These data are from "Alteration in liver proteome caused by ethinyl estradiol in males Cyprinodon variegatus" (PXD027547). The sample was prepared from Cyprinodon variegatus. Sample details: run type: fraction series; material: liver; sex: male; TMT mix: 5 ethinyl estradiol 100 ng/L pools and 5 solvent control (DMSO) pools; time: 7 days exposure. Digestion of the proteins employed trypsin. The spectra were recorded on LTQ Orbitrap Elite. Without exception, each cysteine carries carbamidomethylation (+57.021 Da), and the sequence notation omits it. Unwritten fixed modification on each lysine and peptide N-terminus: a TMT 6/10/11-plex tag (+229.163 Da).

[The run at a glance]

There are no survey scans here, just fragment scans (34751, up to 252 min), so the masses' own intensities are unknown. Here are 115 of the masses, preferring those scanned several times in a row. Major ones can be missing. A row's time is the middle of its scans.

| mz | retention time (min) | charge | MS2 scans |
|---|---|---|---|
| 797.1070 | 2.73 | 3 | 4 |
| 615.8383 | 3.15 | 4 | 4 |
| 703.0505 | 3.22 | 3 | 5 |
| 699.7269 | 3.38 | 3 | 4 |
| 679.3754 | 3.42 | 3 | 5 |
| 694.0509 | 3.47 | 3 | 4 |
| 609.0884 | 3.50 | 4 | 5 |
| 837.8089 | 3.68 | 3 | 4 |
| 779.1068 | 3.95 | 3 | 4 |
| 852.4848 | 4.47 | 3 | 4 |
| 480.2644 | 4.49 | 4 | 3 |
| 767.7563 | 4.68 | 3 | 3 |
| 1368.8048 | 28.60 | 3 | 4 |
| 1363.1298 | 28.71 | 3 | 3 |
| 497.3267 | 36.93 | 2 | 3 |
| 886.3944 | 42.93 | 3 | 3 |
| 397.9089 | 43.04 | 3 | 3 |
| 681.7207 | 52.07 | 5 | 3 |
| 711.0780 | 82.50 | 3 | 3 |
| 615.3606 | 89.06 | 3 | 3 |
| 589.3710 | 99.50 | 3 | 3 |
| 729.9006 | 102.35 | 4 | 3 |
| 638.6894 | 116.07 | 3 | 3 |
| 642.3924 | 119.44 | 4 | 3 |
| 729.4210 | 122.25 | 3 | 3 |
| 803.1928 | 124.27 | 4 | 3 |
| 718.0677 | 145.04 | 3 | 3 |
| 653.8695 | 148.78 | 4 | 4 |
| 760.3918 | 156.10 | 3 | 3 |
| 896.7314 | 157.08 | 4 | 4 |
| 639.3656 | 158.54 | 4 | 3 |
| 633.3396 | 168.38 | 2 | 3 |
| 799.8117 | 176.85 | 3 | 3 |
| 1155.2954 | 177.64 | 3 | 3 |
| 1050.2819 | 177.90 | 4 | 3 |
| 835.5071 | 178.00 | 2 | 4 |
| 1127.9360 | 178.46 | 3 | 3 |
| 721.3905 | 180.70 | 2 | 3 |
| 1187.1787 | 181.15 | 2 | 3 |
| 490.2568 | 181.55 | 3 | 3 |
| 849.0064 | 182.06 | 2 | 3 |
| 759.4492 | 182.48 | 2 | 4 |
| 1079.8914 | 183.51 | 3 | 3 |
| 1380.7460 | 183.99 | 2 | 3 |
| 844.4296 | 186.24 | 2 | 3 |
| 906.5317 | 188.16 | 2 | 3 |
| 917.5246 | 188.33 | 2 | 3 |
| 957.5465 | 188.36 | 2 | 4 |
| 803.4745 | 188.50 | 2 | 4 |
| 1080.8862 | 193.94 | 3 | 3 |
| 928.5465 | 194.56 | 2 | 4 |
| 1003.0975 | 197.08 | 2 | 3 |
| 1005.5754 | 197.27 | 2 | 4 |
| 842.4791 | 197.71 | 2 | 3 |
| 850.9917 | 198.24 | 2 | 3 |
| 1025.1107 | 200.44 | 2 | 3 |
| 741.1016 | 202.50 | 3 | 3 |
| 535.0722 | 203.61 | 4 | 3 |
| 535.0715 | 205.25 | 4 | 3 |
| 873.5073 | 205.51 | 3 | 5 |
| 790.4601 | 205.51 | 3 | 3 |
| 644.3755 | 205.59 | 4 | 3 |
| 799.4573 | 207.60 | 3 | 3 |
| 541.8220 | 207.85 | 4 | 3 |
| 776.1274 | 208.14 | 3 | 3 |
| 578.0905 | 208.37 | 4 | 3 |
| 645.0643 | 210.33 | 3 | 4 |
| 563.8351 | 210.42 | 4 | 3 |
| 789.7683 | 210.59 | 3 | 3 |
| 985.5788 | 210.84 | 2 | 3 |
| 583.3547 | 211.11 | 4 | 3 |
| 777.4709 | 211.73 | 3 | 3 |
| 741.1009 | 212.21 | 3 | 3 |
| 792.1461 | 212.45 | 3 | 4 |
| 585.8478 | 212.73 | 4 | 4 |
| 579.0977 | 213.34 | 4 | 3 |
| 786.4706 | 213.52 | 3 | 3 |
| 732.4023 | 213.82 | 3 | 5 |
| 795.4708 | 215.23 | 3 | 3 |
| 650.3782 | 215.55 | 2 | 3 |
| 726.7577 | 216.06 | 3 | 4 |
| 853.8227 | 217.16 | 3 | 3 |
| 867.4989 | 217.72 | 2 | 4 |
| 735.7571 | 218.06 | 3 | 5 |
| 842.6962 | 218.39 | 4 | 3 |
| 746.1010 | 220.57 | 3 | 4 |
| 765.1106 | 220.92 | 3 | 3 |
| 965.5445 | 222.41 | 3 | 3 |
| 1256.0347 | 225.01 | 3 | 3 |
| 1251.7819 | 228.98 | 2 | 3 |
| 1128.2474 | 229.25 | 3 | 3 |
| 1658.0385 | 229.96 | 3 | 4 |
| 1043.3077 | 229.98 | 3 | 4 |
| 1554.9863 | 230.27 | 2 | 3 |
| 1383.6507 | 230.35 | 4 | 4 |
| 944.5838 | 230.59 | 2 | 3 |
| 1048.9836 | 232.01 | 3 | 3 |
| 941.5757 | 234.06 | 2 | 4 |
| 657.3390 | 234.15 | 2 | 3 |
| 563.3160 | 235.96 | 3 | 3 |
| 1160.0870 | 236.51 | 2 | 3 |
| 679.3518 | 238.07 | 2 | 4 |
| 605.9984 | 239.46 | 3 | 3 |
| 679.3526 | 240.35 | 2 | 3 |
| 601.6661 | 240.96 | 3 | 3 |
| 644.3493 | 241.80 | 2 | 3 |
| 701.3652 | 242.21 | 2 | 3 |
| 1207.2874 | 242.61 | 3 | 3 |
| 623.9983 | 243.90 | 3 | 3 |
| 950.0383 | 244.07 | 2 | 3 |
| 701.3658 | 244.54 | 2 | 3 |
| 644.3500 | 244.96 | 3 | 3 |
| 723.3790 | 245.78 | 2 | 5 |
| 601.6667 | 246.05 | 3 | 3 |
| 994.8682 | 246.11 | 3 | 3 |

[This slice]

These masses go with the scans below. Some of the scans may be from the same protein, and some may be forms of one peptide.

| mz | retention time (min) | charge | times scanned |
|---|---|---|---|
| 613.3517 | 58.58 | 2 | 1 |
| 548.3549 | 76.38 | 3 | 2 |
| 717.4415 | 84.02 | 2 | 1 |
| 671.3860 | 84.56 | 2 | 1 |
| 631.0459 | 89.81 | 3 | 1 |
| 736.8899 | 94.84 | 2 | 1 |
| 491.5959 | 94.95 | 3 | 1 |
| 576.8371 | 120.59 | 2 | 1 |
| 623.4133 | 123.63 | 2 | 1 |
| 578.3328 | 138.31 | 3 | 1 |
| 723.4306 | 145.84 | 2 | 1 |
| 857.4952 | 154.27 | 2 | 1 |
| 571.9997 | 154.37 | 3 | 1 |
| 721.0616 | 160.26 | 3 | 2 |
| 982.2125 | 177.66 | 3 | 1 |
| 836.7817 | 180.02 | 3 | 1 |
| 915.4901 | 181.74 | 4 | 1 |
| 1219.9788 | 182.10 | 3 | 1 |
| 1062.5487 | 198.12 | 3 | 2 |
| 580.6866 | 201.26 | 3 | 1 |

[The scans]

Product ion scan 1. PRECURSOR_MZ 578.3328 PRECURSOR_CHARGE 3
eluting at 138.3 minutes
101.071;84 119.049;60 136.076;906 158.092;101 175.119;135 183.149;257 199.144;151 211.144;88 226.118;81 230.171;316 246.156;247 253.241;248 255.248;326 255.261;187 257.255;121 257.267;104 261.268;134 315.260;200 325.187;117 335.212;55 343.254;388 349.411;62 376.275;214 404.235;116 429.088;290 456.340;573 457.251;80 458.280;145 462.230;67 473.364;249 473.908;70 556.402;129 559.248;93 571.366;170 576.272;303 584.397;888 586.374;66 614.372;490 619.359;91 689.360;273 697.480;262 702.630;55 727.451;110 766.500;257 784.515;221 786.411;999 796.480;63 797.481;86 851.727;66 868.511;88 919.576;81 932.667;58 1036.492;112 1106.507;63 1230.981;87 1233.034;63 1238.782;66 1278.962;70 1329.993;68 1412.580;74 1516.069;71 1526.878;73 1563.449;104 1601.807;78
Fragment ions:
| m/z | ion |
|---|---|
| 101.07 | imm Q |
| 136.08 | imm Y |
| 158.09 | y1-NH3 |
| 175.12 | y1 |
| 183.15 | internal PL-CO |
| 211.14 | internal PL |
| 230.17 | whole tag |
| 246.16 | y2 |
| 315.26 | a1 |
| 325.19 | internal PLN |
| 343.25 | b1 |
| 456.34 | b2 |
| 462.23 | y4 |
| 556.40 | a3 |
| 559.25 | y5-NH3 |
| 576.27 | y5 |
| 584.40 | b3 |
| 689.36 | y6 |
| 697.48 | b4 |
| 766.50 | b5-H2O |
| 784.52 | b5 |
| 786.41 | y7 |
Putative peptide: ILQLSYPLNSEAR, probability 0.99
Source protein: Alpha-2-macroglobulin-P-like (A0A3Q2EBV8)

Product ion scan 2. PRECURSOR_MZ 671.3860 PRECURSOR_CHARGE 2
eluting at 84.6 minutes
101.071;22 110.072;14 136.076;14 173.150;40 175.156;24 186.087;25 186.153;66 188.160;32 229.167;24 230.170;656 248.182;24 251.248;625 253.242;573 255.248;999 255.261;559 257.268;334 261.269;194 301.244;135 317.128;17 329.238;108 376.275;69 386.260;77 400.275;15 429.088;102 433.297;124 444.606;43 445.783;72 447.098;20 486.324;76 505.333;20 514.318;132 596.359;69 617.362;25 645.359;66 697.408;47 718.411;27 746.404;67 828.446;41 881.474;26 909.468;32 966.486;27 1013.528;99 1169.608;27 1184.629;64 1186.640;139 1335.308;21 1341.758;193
Fragment ions:
| m/z | ion |
|---|---|
| 101.07 | imm Q |
| 136.08 | imm Y |
| 230.17 | whole tag |
| 301.24 | a1 |
| 329.24 | b1 |
| 376.28 | y1 |
| 386.26 | b2 |
| 433.30 | y2 |
| 486.32 | a3 |
| 514.32 | b3 |
| 596.36 | y3 |
| 617.36 | a4 |
| 645.36 | b4 |
| 697.41 | y4 |
| 718.41 | a5 |
| 746.40 | b5 |
| 828.45 | y5 |
| 881.47 | a6 |
| 909.47 | b6 |
| 966.49 | b7 |
| 1013.53 | y7 |
| 1341.76 | p |
Putative peptide: VGQMTYGK, probability 0.99
Source protein: Formimidoyltransferase-cyclodeaminase (A0A3Q2GP33)

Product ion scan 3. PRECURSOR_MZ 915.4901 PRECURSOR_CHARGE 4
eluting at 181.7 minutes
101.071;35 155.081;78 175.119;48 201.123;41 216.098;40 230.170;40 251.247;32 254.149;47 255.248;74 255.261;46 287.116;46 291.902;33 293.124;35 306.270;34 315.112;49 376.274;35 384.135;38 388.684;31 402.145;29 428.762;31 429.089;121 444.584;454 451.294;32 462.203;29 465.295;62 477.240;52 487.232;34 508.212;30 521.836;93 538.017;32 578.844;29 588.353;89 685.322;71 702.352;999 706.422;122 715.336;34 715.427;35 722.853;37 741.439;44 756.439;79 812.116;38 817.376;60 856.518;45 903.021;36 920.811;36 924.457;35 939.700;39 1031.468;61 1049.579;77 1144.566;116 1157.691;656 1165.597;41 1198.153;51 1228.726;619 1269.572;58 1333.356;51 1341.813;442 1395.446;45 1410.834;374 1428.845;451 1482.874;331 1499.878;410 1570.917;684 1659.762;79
Fragment ions:
| m/z | ion |
|---|---|
| 101.07 | imm Q |
| 155.08 | internal PG |
| 175.12 | y1 |
| 201.12 | internal IS |
| 216.10 | internal SQ |
| 230.17 | whole tag |
| 315.11 | internal PGC |
| 402.15 | internal PGCS |
| 465.30 | b4 2+ |
| 477.24 | y4 |
| 521.84 | b5 2+ |
| 685.32 | y7-NH3 |
| 702.35 | y7 |
| 741.44 | b10-H2O 2+ |
| 817.38 | y8 |
| 1031.47 | y10 |
| 1144.57 | y11 |
| 1157.69 | b6 |
| 1228.73 | b7 |
| 1341.81 | b8 |
| 1410.83 | b9-H2O |
| 1428.85 | b9 |
| 1499.88 | b10 |
| 1570.92 | b11 |
Putative peptide: DKQVIDAISAAISQTPGCSLLDVDPGASTNR as its M+1 isotope, probability 0.90
Source protein: Formimidoyltransferase-cyclodeaminase (A0A3Q2GP33)

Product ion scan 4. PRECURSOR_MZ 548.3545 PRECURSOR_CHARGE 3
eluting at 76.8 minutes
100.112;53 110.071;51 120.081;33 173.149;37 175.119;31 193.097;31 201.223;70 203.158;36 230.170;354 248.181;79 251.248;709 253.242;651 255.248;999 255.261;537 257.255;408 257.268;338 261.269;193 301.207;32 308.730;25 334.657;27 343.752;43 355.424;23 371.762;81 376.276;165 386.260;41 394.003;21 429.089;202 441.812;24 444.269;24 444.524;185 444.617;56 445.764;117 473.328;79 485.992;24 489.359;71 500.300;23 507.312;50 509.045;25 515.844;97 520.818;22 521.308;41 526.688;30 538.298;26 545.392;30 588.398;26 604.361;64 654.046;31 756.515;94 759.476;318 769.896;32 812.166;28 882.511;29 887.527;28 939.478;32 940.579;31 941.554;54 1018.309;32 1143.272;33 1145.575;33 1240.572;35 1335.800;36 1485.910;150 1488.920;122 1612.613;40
Fragment ions:
| m/z | ion |
|---|---|
| 230.17 | whole tag |
| 376.28 | y1 |
| 444.27 | b4 2+ |
| 489.36 | y2 |
| 500.30 | y7 2+ |
| 521.31 | b6 2+ |
| 756.52 | y5 |
| 759.48 | b3 |
| 887.53 | b4 |
Putative peptide: GKDQPGLLK, probability 0.90
Source protein: Formimidoyltransferase-cyclodeaminase (A0A3Q2GP33)

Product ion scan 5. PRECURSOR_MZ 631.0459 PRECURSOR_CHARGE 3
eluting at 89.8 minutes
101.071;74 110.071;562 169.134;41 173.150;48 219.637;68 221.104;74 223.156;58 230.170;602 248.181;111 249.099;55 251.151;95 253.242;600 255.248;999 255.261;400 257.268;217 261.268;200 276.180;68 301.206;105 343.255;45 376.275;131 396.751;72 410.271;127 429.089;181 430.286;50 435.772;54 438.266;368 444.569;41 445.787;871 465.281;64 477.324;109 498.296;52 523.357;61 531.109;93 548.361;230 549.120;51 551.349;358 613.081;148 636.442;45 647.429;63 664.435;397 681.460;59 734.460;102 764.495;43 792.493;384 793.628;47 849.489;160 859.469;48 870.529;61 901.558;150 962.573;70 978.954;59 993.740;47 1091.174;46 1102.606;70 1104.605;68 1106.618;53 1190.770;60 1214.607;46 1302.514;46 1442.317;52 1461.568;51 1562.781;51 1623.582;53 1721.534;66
Fragment ions:
| m/z | ion |
|---|---|
| 101.07 | imm Q |
| 110.07 | imm H |
| 219.64 | b2 2+ |
| 230.17 | whole tag |
| 276.18 | b3 2+ |
| 301.21 | b1 |
| 376.28 | y1 |
| 396.75 | b5 2+ |
| 410.27 | a2 |
| 438.27 | b2 |
| 465.28 | b6 2+ |
| 477.32 | y2 |
| 523.36 | a3 |
| 548.36 | y3 |
| 551.35 | b3 |
| 636.44 | a4 |
| 647.43 | y4 |
| 664.44 | b4 |
| 734.46 | y5 |
| 764.50 | a5 |
| 792.49 | b5 |
| 849.49 | y6 |
| 962.57 | y7 |
Putative peptide: AHLLQHLDSVATK, probability 0.99
Source protein: Alpha-2-macroglobulin-P-like (A0A3Q2EBV8)

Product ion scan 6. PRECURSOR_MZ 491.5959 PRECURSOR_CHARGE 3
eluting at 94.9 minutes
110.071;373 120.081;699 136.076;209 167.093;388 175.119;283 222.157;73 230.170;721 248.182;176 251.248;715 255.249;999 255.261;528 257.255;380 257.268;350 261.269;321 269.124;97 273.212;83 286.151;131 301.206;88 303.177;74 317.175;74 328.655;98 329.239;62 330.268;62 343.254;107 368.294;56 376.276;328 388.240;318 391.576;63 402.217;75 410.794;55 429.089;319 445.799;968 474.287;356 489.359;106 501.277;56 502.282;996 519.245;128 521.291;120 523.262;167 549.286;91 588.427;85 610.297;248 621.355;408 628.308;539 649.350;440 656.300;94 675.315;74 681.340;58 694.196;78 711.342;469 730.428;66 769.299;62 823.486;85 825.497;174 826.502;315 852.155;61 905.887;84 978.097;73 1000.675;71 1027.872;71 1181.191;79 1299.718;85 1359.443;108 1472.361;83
Fragment ions:
| m/z | ion |
|---|---|
| 120.08 | imm F |
| 136.08 | imm Y |
| 175.12 | y1 |
| 230.17 | whole tag |
| 273.21 | a1 |
| 286.15 | y2-NH3 |
| 301.21 | b1 |
| 303.18 | y2 |
| 388.24 | b2 |
| 474.29 | a3 |
| 502.28 | b3 |
| 523.26 | y4 |
| 610.30 | y5 |
| 621.36 | a4 |
| 649.35 | b4 |
| 711.34 | y6 |
Putative peptide: ASNFLTSGYQR, probability 0.99
Source protein: Alpha-2-macroglobulin-P-like (A0A3Q2EBV8)

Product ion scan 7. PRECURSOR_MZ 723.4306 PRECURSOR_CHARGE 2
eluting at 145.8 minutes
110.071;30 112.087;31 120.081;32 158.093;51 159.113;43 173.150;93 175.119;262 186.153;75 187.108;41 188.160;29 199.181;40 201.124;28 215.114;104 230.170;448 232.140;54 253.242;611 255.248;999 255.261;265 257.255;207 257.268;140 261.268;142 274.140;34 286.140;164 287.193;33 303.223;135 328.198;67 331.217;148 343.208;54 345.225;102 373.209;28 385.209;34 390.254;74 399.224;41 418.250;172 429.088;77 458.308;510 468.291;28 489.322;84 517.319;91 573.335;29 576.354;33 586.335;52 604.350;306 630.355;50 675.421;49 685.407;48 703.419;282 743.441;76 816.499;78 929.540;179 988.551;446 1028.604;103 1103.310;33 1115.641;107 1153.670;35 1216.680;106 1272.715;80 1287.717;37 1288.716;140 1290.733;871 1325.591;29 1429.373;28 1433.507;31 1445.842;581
Fragment ions:
| m/z | ion |
|---|---|
| 112.09 | imm R-NH3 |
| 158.09 | y1-NH3 |
| 175.12 | y1 |
| 215.11 | y2-NH3 |
| 230.17 | whole tag |
| 232.14 | y2 |
| 274.14 | internal SVS |
| 286.14 | internal LGD |
| 303.22 | a1 |
| 328.20 | y3-NH3 |
| 331.22 | b1 |
| 345.23 | y3 |
| 373.21 | internal SVSV |
| 385.21 | internal VLGD |
| 390.25 | a2 |
| 399.22 | internal LGDI |
| 418.25 | b2 |
| 458.31 | y4 |
| 489.32 | a3 |
| 517.32 | b3 |
| 573.34 | y5 |
| 576.35 | a4 |
| 586.34 | b4-H2O |
| 604.35 | b4 |
| 630.36 | y6 |
| 675.42 | a5 |
| 685.41 | b5-H2O |
| 703.42 | b5 |
| 743.44 | y7 |
| 816.50 | b6 |
| 929.54 | y9 |
| 988.55 | b8 |
| 1028.60 | y10 |
| 1115.64 | y11 |
| 1445.84 | p |
Putative peptide: TSVSVLGDILGR, probability 0.99
Source protein: Alpha-2-macroglobulin-P-like (A0A3Q2EBV8)

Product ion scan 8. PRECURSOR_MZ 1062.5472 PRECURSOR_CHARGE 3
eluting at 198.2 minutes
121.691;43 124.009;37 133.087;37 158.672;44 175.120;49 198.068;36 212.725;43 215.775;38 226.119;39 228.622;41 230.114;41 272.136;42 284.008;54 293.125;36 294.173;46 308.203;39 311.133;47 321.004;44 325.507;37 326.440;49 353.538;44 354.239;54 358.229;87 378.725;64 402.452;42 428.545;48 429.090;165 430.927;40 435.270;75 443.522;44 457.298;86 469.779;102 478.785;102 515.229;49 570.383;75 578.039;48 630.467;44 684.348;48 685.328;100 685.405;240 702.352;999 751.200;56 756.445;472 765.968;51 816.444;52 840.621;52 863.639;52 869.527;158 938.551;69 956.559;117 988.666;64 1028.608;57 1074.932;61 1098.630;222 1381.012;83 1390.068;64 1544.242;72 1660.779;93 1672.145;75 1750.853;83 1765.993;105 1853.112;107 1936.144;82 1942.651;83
Fragment ions:
| m/z | ion |
|---|---|
| 175.12 | y1 |
| 226.12 | internal PGA |
| 230.11 | internal QT |
| 272.14 | y2-NH3 |
| 358.23 | b1 |
| 457.30 | b2 |
| 515.23 | internal PGCSL |
| 570.38 | b3 |
| 684.35 | y7-H2O |
| 685.33 | y7-NH3 |
| 685.41 | b4 |
| 702.35 | y7 |
| 756.45 | b5 |
| 869.53 | b6 |
| 938.55 | b7-H2O |
| 956.56 | b7 |
| 1098.63 | b9 |
Putative peptide: QVIDAISAAISQTPGCSLLDVDPGASTNR, probability 0.90
Source protein: Formimidoyltransferase-cyclodeaminase (A0A3Q2GP33)

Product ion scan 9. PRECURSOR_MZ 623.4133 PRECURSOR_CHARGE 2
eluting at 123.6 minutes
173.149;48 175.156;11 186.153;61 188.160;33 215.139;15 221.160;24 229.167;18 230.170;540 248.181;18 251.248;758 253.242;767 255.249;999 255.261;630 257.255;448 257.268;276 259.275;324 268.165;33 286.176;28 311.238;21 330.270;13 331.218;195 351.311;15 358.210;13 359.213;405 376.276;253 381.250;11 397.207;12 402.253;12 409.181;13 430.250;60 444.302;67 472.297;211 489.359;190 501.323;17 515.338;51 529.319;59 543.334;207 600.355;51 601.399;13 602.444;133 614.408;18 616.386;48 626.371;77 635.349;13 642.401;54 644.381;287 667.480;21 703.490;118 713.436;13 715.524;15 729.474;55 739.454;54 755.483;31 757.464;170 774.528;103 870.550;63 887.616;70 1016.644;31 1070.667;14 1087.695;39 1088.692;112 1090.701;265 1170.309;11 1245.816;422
Fragment ions:
| m/z | ion |
|---|---|
| 230.17 | whole tag |
| 268.17 | internal LAT-H2O |
| 286.18 | internal LAT |
| 331.22 | a1 |
| 359.21 | b1 |
| 376.28 | y1 |
| 472.30 | b2 |
| 489.36 | y2 |
| 515.34 | a3 |
| 543.33 | b3 |
| 602.44 | y3 |
| 614.41 | p-H2O 2+ |
| 616.39 | a4 |
| 626.37 | b4-H2O |
| 644.38 | b4 |
| 703.49 | y4 |
| 729.47 | a5 |
| 739.45 | b5-H2O |
| 757.46 | b5 |
| 774.53 | y5 |
| 870.55 | b6 |
| 887.62 | y6 |
| 1245.82 | p |
Putative peptide: ELATILK, probability 0.45; else ELATLLK, probability 0.45
These differ only by I and L, which have the same mass.
Source protein: VLIG-type G domain-containing protein (A0A3Q2D8I7)
Looks chimeric with: EAVLLLK (2+), giving b2 430.25, b3 529.32, b4 642.40, y4 715.52, b5 755.48

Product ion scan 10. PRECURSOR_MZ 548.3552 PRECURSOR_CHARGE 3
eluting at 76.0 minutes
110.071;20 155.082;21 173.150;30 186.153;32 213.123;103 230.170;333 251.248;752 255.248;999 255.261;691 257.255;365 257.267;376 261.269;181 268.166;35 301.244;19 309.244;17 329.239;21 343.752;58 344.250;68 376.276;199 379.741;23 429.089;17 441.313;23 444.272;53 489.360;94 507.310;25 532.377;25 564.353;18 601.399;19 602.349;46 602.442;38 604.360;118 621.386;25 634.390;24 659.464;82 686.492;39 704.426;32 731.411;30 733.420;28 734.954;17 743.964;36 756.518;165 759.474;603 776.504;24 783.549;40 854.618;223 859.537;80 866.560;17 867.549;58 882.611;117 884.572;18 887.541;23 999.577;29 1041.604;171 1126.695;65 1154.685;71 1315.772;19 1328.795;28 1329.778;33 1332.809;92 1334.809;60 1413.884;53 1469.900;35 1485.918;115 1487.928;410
The same precursor as scan 4. Shared peaks include scan 4's b3, b4, b4 2+, y1, y2 and y5.
Fragment ions:
| m/z | ion |
|---|---|
| 230.17 | whole tag |
| 268.17 | internal PGL |
| 376.28 | y1 |
| 444.27 | b4 2+ |
| 489.36 | y2 |
| 602.44 | y3 |
| 634.39 | b8 2+ |
| 659.46 | y4 |
| 756.52 | y5 |
| 759.47 | b3 |
| 859.54 | a4 |
| 867.55 | y6-NH3 |
| 884.57 | y6 |
| 887.54 | b4 |
| 1041.60 | b6 |
| 1126.70 | a7 |
| 1154.69 | b7 |
Putative peptide: GKDQPGLLK, probability 0.99
Source protein: Formimidoyltransferase-cyclodeaminase (A0A3Q2GP33)

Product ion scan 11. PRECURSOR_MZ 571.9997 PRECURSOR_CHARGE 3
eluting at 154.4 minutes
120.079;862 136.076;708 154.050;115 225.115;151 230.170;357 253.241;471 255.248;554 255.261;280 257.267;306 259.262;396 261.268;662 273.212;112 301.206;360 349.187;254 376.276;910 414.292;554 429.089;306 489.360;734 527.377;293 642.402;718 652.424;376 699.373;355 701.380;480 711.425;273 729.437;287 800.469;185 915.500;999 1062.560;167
Fragment ions:
| m/z | ion |
|---|---|
| 120.08 | imm F |
| 136.08 | imm Y |
| 230.17 | whole tag |
| 273.21 | a1 |
| 301.21 | b1 |
| 376.28 | y1 |
| 414.29 | b2 |
| 489.36 | y2 |
| 527.38 | b3 |
| 642.40 | b4 |
| 652.42 | y3 |
| 711.43 | b5-H2O |
| 729.44 | b5 |
| 800.47 | b6 |
| 915.50 | b7 |
| 1062.56 | b8 |
Putative peptide: ALLDSADFYIK, probability 0.99
Source protein: Formimidoyltransferase-cyclodeaminase (A0A3Q2GP33)

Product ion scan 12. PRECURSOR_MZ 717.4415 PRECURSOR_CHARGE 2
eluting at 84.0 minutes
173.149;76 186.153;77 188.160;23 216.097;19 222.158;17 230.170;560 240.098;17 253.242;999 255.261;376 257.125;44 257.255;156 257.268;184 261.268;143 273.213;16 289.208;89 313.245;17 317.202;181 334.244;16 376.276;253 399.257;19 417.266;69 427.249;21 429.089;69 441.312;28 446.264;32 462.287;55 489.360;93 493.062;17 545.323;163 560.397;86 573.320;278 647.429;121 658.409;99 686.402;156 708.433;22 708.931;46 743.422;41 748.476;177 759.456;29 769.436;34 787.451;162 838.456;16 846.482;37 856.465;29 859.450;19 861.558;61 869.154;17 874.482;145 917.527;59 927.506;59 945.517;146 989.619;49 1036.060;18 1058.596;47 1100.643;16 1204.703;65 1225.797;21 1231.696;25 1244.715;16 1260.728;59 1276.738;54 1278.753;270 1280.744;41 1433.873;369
Fragment ions:
| m/z | ion |
|---|---|
| 230.17 | whole tag |
| 289.21 | a1 |
| 317.20 | b1 |
| 376.28 | y1 |
| 417.27 | a2 |
| 427.25 | b2-H2O |
| 489.36 | y2 |
| 545.32 | a3 |
| 560.40 | y3 |
| 573.32 | b3 |
| 647.43 | y4 |
| 658.41 | a4 |
| 686.40 | b4 |
| 708.43 | p-H2O 2+ |
| 708.93 | p-NH3 2+ |
| 748.48 | y5 |
| 759.46 | a5 |
| 769.44 | b5-H2O |
| 787.45 | b5 |
| 856.47 | b6-H2O |
| 861.56 | y6 |
| 874.48 | b6 |
| 917.53 | a7 |
| 927.51 | b7-H2O |
| 945.52 | b7 |
| 989.62 | y7 |
| 1058.60 | b8 |
| 1100.64 | y8-NH3 |
| 1433.87 | p |
Putative peptide: SQQLTSAIK, probability 0.99
Source protein: Alpha-2-macroglobulin-P-like (A0A3Q2EBV8)

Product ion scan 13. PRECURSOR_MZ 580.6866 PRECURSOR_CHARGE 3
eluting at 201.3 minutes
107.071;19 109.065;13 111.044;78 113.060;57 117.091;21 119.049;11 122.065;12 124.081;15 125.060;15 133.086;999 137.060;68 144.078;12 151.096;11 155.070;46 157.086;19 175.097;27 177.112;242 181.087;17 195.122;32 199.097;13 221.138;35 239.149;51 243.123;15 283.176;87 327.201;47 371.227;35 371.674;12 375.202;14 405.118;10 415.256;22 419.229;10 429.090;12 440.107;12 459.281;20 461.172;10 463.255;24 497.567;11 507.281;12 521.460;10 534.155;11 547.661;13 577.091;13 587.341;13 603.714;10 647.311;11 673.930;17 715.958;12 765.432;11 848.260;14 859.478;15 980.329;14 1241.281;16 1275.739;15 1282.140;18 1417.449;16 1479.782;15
Fragment ions: -
Putative peptide: none found

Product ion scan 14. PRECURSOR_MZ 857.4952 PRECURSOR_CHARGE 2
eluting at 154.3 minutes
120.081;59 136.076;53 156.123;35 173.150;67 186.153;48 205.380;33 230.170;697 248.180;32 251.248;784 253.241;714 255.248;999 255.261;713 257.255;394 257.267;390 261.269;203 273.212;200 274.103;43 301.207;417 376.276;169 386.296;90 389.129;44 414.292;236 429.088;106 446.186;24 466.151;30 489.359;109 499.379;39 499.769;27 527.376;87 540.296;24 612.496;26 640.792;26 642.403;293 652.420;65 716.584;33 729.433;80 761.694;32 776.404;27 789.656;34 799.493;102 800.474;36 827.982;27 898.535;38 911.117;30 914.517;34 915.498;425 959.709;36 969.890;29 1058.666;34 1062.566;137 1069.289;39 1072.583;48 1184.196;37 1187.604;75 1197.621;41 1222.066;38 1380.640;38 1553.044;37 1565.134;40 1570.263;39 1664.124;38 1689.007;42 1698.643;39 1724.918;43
Same neutral mass as scan 11, in a different charge state and at about the same time. Recurring here: scan 11's b4, b5, b6, b7, b8, y1, y2 and y3.
Fragment ions:
| m/z | ion |
|---|---|
| 120.08 | imm F |
| 136.08 | imm Y |
| 230.17 | whole tag |
| 273.21 | a1 |
| 274.10 | internal DSA |
| 301.21 | b1 |
| 376.28 | y1 |
| 386.30 | a2 |
| 389.13 | internal DSAD |
| 414.29 | b2 |
| 489.36 | y2 |
| 499.38 | a3 |
| 527.38 | b3 |
| 642.40 | b4 |
| 652.42 | y3 |
| 729.43 | b5 |
| 799.49 | y4 |
| 800.47 | b6 |
| 914.52 | y5 |
| 915.50 | b7 |
| 1062.57 | b8 |
| 1072.58 | y7 |
| 1187.60 | y8 |
Putative peptide: ALLDSADFYIK, probability 0.99
Source protein: Formimidoyltransferase-cyclodeaminase (A0A3Q2GP33)

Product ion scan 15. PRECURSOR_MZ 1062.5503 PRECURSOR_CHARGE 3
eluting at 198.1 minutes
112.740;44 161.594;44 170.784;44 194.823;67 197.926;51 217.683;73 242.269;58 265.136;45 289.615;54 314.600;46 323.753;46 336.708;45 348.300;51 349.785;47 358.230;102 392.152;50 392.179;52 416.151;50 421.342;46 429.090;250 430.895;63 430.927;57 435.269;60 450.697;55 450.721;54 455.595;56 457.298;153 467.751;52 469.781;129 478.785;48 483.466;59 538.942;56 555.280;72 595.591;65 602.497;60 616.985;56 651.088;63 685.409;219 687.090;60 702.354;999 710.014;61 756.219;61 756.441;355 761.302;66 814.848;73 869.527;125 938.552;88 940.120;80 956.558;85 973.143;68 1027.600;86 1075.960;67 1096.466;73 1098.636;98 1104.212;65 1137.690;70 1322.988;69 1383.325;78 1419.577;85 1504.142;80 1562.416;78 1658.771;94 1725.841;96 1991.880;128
Same precursor as scan 8 and at about the same time. The peaks in common include scan 8's b1, b2, b4, b5, b6, b7, b9 and y7.
Fragment ions:
| m/z | ion |
|---|---|
| 358.23 | b1 |
| 457.30 | b2 |
| 685.41 | b4 |
| 702.35 | y7 |
| 756.44 | b5 |
| 869.53 | b6 |
| 938.55 | b7-H2O |
| 956.56 | b7 |
| 1027.60 | b8 |
| 1098.64 | b9 |
| 1658.77 | y16 |
Putative peptide: QVIDAISAAISQTPGCSLLDVDPGASTNR, probability 0.90
Source protein: Formimidoyltransferase-cyclodeaminase (A0A3Q2GP33)

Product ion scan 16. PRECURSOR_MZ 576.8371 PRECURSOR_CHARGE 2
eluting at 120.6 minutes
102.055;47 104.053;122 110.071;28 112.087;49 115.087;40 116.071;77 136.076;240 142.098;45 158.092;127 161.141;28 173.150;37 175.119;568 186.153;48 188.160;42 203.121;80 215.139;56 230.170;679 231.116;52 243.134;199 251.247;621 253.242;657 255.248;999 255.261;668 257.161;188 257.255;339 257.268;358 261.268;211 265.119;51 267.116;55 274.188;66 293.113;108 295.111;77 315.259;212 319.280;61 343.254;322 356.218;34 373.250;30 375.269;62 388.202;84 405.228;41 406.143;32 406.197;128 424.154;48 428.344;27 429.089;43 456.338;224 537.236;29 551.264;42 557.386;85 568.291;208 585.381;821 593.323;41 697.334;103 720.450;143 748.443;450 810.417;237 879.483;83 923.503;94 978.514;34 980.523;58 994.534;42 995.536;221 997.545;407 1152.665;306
Fragment ions:
| m/z | ion |
|---|---|
| 102.06 | imm E |
| 104.05 | imm M |
| 112.09 | imm R-NH3 |
| 136.08 | imm Y |
| 158.09 | y1-NH3 |
| 175.12 | y1 |
| 230.17 | whole tag |
| 257.16 | y2-NH3 |
| 274.19 | y2 |
| 315.26 | a1 |
| 343.25 | b1 |
| 388.20 | y3-NH3 |
| 405.23 | y3 |
| 406.14 | internal EYM-H2O |
| 406.20 | internal IEY |
| 424.15 | internal EYM |
| 428.34 | a2 |
| 456.34 | b2 |
| 537.24 | internal IEYM |
| 551.26 | y4-NH3 |
| 557.39 | a3 |
| 568.29 | y4 |
| 585.38 | b3 |
| 697.33 | y5 |
| 720.45 | a4 |
| 748.44 | b4 |
| 810.42 | y6 |
| 879.48 | b5 |
| 1152.67 | p |
Putative peptide: IIEYMVR, probability 0.99
Source protein: Formimidoyltransferase-cyclodeaminase (A0A3Q2GP33)

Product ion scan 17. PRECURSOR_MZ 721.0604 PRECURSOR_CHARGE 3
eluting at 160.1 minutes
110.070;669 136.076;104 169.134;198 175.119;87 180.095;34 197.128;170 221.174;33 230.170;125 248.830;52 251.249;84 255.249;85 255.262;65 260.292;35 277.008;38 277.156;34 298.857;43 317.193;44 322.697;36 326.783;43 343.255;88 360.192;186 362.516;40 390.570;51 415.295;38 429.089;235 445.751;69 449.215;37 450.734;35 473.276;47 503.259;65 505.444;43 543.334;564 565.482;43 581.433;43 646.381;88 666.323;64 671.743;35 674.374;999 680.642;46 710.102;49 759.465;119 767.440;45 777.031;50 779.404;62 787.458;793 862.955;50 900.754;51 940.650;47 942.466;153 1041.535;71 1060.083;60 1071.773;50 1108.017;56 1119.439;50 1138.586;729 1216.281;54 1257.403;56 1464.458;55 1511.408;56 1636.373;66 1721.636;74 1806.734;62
Fragment ions:
| m/z | ion |
|---|---|
| 110.07 | imm H |
| 136.08 | imm Y |
| 169.13 | internal VP-CO |
| 175.12 | y1 |
| 197.13 | internal VP |
| 230.17 | whole tag |
| 277.16 | internal YL |
| 317.19 | y3 |
| 343.26 | b1 |
| 360.19 | internal PVY |
| 473.28 | internal PVYL |
| 503.26 | y5 |
| 543.33 | b3 |
| 646.38 | a4 |
| 666.32 | y6 |
| 674.37 | b4 |
| 759.47 | a5 |
| 779.40 | y7 |
| 787.46 | b5 |
| 942.47 | y8 |
| 1041.54 | y9 |
| 1138.59 | y10 |
Putative peptide: LAEMLHVPVYLYGEAAR, probability 0.99
Source protein: Formimidoyltransferase-cyclodeaminase (A0A3Q2GP33)

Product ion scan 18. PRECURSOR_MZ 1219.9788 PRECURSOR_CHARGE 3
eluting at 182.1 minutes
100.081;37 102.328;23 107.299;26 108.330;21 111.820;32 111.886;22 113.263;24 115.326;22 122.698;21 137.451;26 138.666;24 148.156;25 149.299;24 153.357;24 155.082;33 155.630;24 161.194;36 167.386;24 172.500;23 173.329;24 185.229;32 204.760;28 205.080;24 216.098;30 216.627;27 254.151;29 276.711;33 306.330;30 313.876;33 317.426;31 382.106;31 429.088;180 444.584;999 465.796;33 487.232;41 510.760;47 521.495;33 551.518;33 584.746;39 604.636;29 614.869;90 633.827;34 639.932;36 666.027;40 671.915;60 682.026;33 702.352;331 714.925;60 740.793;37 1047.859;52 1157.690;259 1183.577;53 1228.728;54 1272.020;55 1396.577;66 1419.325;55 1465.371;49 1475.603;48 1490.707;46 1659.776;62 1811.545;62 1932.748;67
Relative to scan 15, the neutral mass is about 472.29 Da heavier. The peaks in common include scan 15's y7. Shifted by that mass: that scan's b4 to 1157.69 (b6 here), b5 to 1228.73 (b7 here).
Fragment ions:
| m/z | ion |
|---|---|
| 216.10 | internal GAS |
| 614.87 | b7 2+ |
| 702.35 | y7 |
| 714.93 | b9 2+ |
| 1157.69 | b6 |
| 1228.73 | b7 |
Putative peptide: DKQVIDAISAAISQTPGCSLLDVDPGASTNR, probability 0.60
Source protein: Formimidoyltransferase-cyclodeaminase (A0A3Q2GP33), if the peptide is right

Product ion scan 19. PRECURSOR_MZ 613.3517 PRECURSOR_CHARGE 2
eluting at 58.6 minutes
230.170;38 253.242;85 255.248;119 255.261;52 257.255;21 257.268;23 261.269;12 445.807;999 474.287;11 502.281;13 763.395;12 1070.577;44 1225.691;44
Fragment ions:
| m/z | ion |
|---|---|
| 230.17 | whole tag |
| 474.29 | a3 |
| 502.28 | b3 |
| 763.40 | b5 |
| 1225.69 | p |
Putative peptide: GNTFNSK, probability 0.90
Source protein: Alpha-2-macroglobulin-P-like (A0A3Q2EBV8)

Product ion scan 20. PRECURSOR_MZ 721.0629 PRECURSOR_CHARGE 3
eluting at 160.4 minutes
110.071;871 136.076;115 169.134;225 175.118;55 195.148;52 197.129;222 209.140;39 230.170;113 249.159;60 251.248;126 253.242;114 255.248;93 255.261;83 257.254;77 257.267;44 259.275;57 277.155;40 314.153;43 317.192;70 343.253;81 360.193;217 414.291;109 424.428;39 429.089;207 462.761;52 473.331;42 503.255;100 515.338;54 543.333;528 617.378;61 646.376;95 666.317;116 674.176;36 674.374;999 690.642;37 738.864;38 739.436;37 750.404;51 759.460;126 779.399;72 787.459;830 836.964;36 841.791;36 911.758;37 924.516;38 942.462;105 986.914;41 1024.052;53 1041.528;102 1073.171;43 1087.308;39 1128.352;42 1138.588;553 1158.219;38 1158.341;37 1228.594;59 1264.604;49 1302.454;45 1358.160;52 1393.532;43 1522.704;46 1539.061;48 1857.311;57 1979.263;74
Same precursor as scan 17 and at about the same time. Recurring here: that scan's y1, y3, y5, y6, y7, y8, y9 and y10.
Fragment ions:
| m/z | ion |
|---|---|
| 110.07 | imm H |
| 136.08 | imm Y |
| 169.13 | internal VP-CO |
| 175.12 | y1 |
| 197.13 | internal VP |
| 230.17 | whole tag |
| 249.16 | internal YL-CO |
| 277.16 | internal YL |
| 317.19 | y3 |
| 343.25 | b1 |
| 360.19 | internal PVY |
| 414.29 | b2 |
| 462.76 | b6 2+ |
| 503.26 | y5 |
| 515.34 | a3 |
| 543.33 | b3 |
| 646.38 | a4 |
| 666.32 | y6 |
| 674.37 | b4 |
| 759.46 | a5 |
| 779.40 | y7 |
| 787.46 | b5 |
| 924.52 | b6 |
| 942.46 | y8 |
| 1041.53 | y9 |
| 1138.59 | y10 |
Putative peptide: LAEMLHVPVYLYGEAAR, probability 0.99
Source protein: Formimidoyltransferase-cyclodeaminase (A0A3Q2GP33)

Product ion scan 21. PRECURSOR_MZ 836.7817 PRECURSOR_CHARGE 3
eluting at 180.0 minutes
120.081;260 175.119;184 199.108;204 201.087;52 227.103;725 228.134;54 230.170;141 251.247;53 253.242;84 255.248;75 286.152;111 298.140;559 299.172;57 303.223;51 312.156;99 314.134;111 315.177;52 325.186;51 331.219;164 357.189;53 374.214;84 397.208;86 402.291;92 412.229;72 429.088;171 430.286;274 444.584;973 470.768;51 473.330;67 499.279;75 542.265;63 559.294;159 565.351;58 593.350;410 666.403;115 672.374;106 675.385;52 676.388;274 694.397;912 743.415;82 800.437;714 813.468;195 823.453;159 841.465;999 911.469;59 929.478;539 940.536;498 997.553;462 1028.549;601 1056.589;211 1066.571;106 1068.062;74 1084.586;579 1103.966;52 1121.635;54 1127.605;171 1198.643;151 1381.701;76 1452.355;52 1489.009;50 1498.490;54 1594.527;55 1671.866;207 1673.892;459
Fragment ions:
| m/z | ion |
|---|---|
| 120.08 | imm F |
| 175.12 | y1 |
| 199.11 | internal PE-CO |
| 201.09 | internal EA |
| 227.10 | internal PE |
| 228.13 | internal LN |
| 230.17 | whole tag |
| 286.15 | y2-NH3 |
| 298.14 | internal PEA |
| 299.17 | internal ALN |
| 303.22 | a1 |
| 314.13 | internal SPE |
| 331.22 | b1 |
| 357.19 | y3-NH3 |
| 374.21 | y3 |
| 397.21 | internal PEAV |
| 402.29 | a2 |
| 430.29 | b2 |
| 542.27 | y5-NH3 |
| 559.29 | y5 |
| 565.35 | a3 |
| 593.35 | b3 |
| 666.40 | a4 |
| 672.37 | y6 |
| 676.39 | b4-H2O |
| 694.40 | b4 |
| 743.42 | y7 |
| 800.44 | y8 |
| 813.47 | a5 |
| 823.45 | b5-H2O |
| 841.47 | b5 |
| 911.47 | y9-H2O |
| 929.48 | y9 |
| 940.54 | b6 |
| 997.55 | b7 |
| 1028.55 | y10 |
| 1056.59 | a8 |
| 1066.57 | b8-H2O |
| 1084.59 | b8 |
| 1198.64 | y12 |
Putative peptide: TVYTFVGSPEAVVEGALNAAQR, probability 0.99
Source protein: Formimidoyltransferase-cyclodeaminase (A0A3Q2GP33)

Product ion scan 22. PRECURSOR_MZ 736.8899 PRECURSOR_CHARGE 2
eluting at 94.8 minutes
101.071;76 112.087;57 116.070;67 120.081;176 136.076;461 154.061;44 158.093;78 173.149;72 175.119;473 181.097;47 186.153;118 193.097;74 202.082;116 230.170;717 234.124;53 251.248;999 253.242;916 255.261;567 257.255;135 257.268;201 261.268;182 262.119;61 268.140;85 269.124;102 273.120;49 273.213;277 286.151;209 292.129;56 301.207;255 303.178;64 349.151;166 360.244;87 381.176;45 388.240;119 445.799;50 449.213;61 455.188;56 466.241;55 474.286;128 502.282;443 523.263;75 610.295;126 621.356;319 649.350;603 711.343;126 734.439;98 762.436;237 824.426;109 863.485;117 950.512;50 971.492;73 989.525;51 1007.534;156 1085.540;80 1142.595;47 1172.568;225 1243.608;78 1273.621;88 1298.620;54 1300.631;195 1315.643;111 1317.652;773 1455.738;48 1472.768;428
The same neutral mass as scan 6, in a different charge state and at about the same time. Shared peaks include that scan's b2, b3, b4, y1, y2, y4, y5 and y6.
Fragment ions:
| m/z | ion |
|---|---|
| 101.07 | imm Q |
| 112.09 | imm R-NH3 |
| 120.08 | imm F |
| 136.08 | imm Y |
| 158.09 | y1-NH3 |
| 175.12 | y1 |
| 202.08 | internal SN |
| 230.17 | whole tag |
| 234.12 | internal NF-CO |
| 262.12 | internal NF |
| 273.21 | a1 |
| 286.15 | y2-NH3 |
| 292.13 | internal YQ |
| 301.21 | b1 |
| 303.18 | y2 |
| 349.15 | internal SNF |
| 360.24 | a2 |
| 388.24 | b2 |
| 449.21 | y3-NH3 |
| 466.24 | y3 |
| 474.29 | a3 |
| 502.28 | b3 |
| 523.26 | y4 |
| 610.30 | y5 |
| 621.36 | a4 |
| 649.35 | b4 |
| 711.34 | y6 |
| 734.44 | a5 |
| 762.44 | b5 |
| 824.43 | y7 |
| 863.49 | b6 |
| 950.51 | b7 |
| 971.49 | y8 |
| 989.53 | b8-H2O |
| 1007.53 | b8 |
| 1085.54 | y9 |
| 1172.57 | y10 |
| 1472.77 | p |
Putative peptide: ASNFLTSGYQR, probability 0.99
Source protein: Alpha-2-macroglobulin-P-like (A0A3Q2EBV8)

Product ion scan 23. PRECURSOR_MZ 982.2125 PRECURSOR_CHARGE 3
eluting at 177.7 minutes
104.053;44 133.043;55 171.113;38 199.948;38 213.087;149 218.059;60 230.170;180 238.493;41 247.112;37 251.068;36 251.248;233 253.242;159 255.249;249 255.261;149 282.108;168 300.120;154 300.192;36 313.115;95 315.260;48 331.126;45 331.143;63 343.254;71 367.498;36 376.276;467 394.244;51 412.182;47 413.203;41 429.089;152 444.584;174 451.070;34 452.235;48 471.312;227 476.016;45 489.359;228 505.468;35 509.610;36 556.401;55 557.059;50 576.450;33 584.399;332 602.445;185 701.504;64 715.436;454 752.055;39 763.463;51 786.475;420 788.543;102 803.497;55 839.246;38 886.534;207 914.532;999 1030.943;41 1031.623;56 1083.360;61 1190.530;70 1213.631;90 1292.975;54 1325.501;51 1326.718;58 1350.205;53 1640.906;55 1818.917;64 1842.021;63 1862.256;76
Fragment ions:
| m/z | ion |
|---|---|
| 104.05 | imm M |
| 133.04 | imm C(cam) |
| 171.11 | internal GI |
| 213.09 | internal PD |
| 218.06 | internal CG |
| 230.17 | whole tag |
| 282.11 | internal PDS-H2O |
| 300.12 | internal PDS |
| 300.19 | internal SVL |
| 313.12 | internal DQS-H2O |
| 315.26 | a1 |
| 331.13 | internal DQS |
| 331.14 | internal MAQ |
| 343.25 | b1 |
| 376.28 | y1 |
| 412.18 | internal AQPD |
| 413.20 | internal PDSL |
| 471.31 | b2 |
| 489.36 | y2 |
| 556.40 | a3 |
| 584.40 | b3 |
| 602.45 | y3 |
| 701.50 | y4 |
| 715.44 | b4 |
| 786.48 | b5 |
| 788.54 | y5 |
| 886.53 | a6 |
| 914.53 | b6 |
| 1031.62 | y7 |
| 1213.63 | b9 |
| 1326.72 | b10 |
Putative peptide: LQLMAQPDSLCGISAVDQSVLIK, probability 0.99
Source protein: Alpha-2-macroglobulin-P-like (A0A3Q2EBV8)

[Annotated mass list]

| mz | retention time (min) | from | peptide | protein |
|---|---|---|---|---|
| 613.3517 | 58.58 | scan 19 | GNTFNSK | Alpha-2-macroglobulin-P-like (A0A3Q2EBV8) |
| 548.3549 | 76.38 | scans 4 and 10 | GKDQPGLLK | Formimidoyltransferase-cyclodeaminase (A0A3Q2GP33) |
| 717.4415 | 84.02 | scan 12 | SQQLTSAIK | Alpha-2-macroglobulin-P-like (A0A3Q2EBV8) |
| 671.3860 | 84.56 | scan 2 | VGQMTYGK | Formimidoyltransferase-cyclodeaminase (A0A3Q2GP33) |
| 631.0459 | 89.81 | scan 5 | AHLLQHLDSVATK | Alpha-2-macroglobulin-P-like (A0A3Q2EBV8) |
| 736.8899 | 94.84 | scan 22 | ASNFLTSGYQR | Alpha-2-macroglobulin-P-like (A0A3Q2EBV8) |
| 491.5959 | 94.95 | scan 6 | ASNFLTSGYQR | Alpha-2-macroglobulin-P-like (A0A3Q2EBV8) |
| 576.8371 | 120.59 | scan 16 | IIEYMVR | Formimidoyltransferase-cyclodeaminase (A0A3Q2GP33) |
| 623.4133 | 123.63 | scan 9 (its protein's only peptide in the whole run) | ELATILK (I or L uncertain) | VLIG-type G domain-containing protein (A0A3Q2D8I7) (rests on one peptide) |
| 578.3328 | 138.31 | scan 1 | ILQLSYPLNSEAR | Alpha-2-macroglobulin-P-like (A0A3Q2EBV8) |
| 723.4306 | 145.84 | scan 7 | TSVSVLGDILGR | Alpha-2-macroglobulin-P-like (A0A3Q2EBV8) |
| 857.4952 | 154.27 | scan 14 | ALLDSADFYIK | Formimidoyltransferase-cyclodeaminase (A0A3Q2GP33) |
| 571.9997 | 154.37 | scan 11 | ALLDSADFYIK | Formimidoyltransferase-cyclodeaminase (A0A3Q2GP33) |
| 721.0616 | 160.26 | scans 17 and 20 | LAEMLHVPVYLYGEAAR | Formimidoyltransferase-cyclodeaminase (A0A3Q2GP33) |
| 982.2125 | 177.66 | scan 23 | LQLMAQPDSLCGISAVDQSVLIK | Alpha-2-macroglobulin-P-like (A0A3Q2EBV8) |
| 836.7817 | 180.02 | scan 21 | TVYTFVGSPEAVVEGALNAAQR | Formimidoyltransferase-cyclodeaminase (A0A3Q2GP33) |
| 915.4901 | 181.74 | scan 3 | DKQVIDAISAAISQTPGCSLLDVDPGASTNR as its M+1 isotope | Formimidoyltransferase-cyclodeaminase (A0A3Q2GP33) |
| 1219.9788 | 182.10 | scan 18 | DKQVIDAISAAISQTPGCSLLDVDPGASTNR (uncertain) | Formimidoyltransferase-cyclodeaminase (A0A3Q2GP33), if the peptide is right |
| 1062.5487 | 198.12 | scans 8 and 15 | QVIDAISAAISQTPGCSLLDVDPGASTNR | Formimidoyltransferase-cyclodeaminase (A0A3Q2GP33) |
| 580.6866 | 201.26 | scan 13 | unknown | - |

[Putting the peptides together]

- Scans 1, 5, 6, 7, 12, 19, 22 and 23: 7 peptides of Alpha-2-macroglobulin-P-like (A0A3Q2EBV8). These scans cover residues 41-47, 112-124, 415-437, 648-659, 695-703, 706-716 and 853-865 of its 935 residues.
- Scans 2, 3, 4, 8, 10, 11, 14, 15, 16, 17, 20 and 21: 8 peptides of Formimidoyltransferase-cyclodeaminase (A0A3Q2GP33). These scans cover residues 16-68, 115-131, 209-217, 277-287, 321-327 and 373-380 of its 539 residues. Scan 18 may belong here too.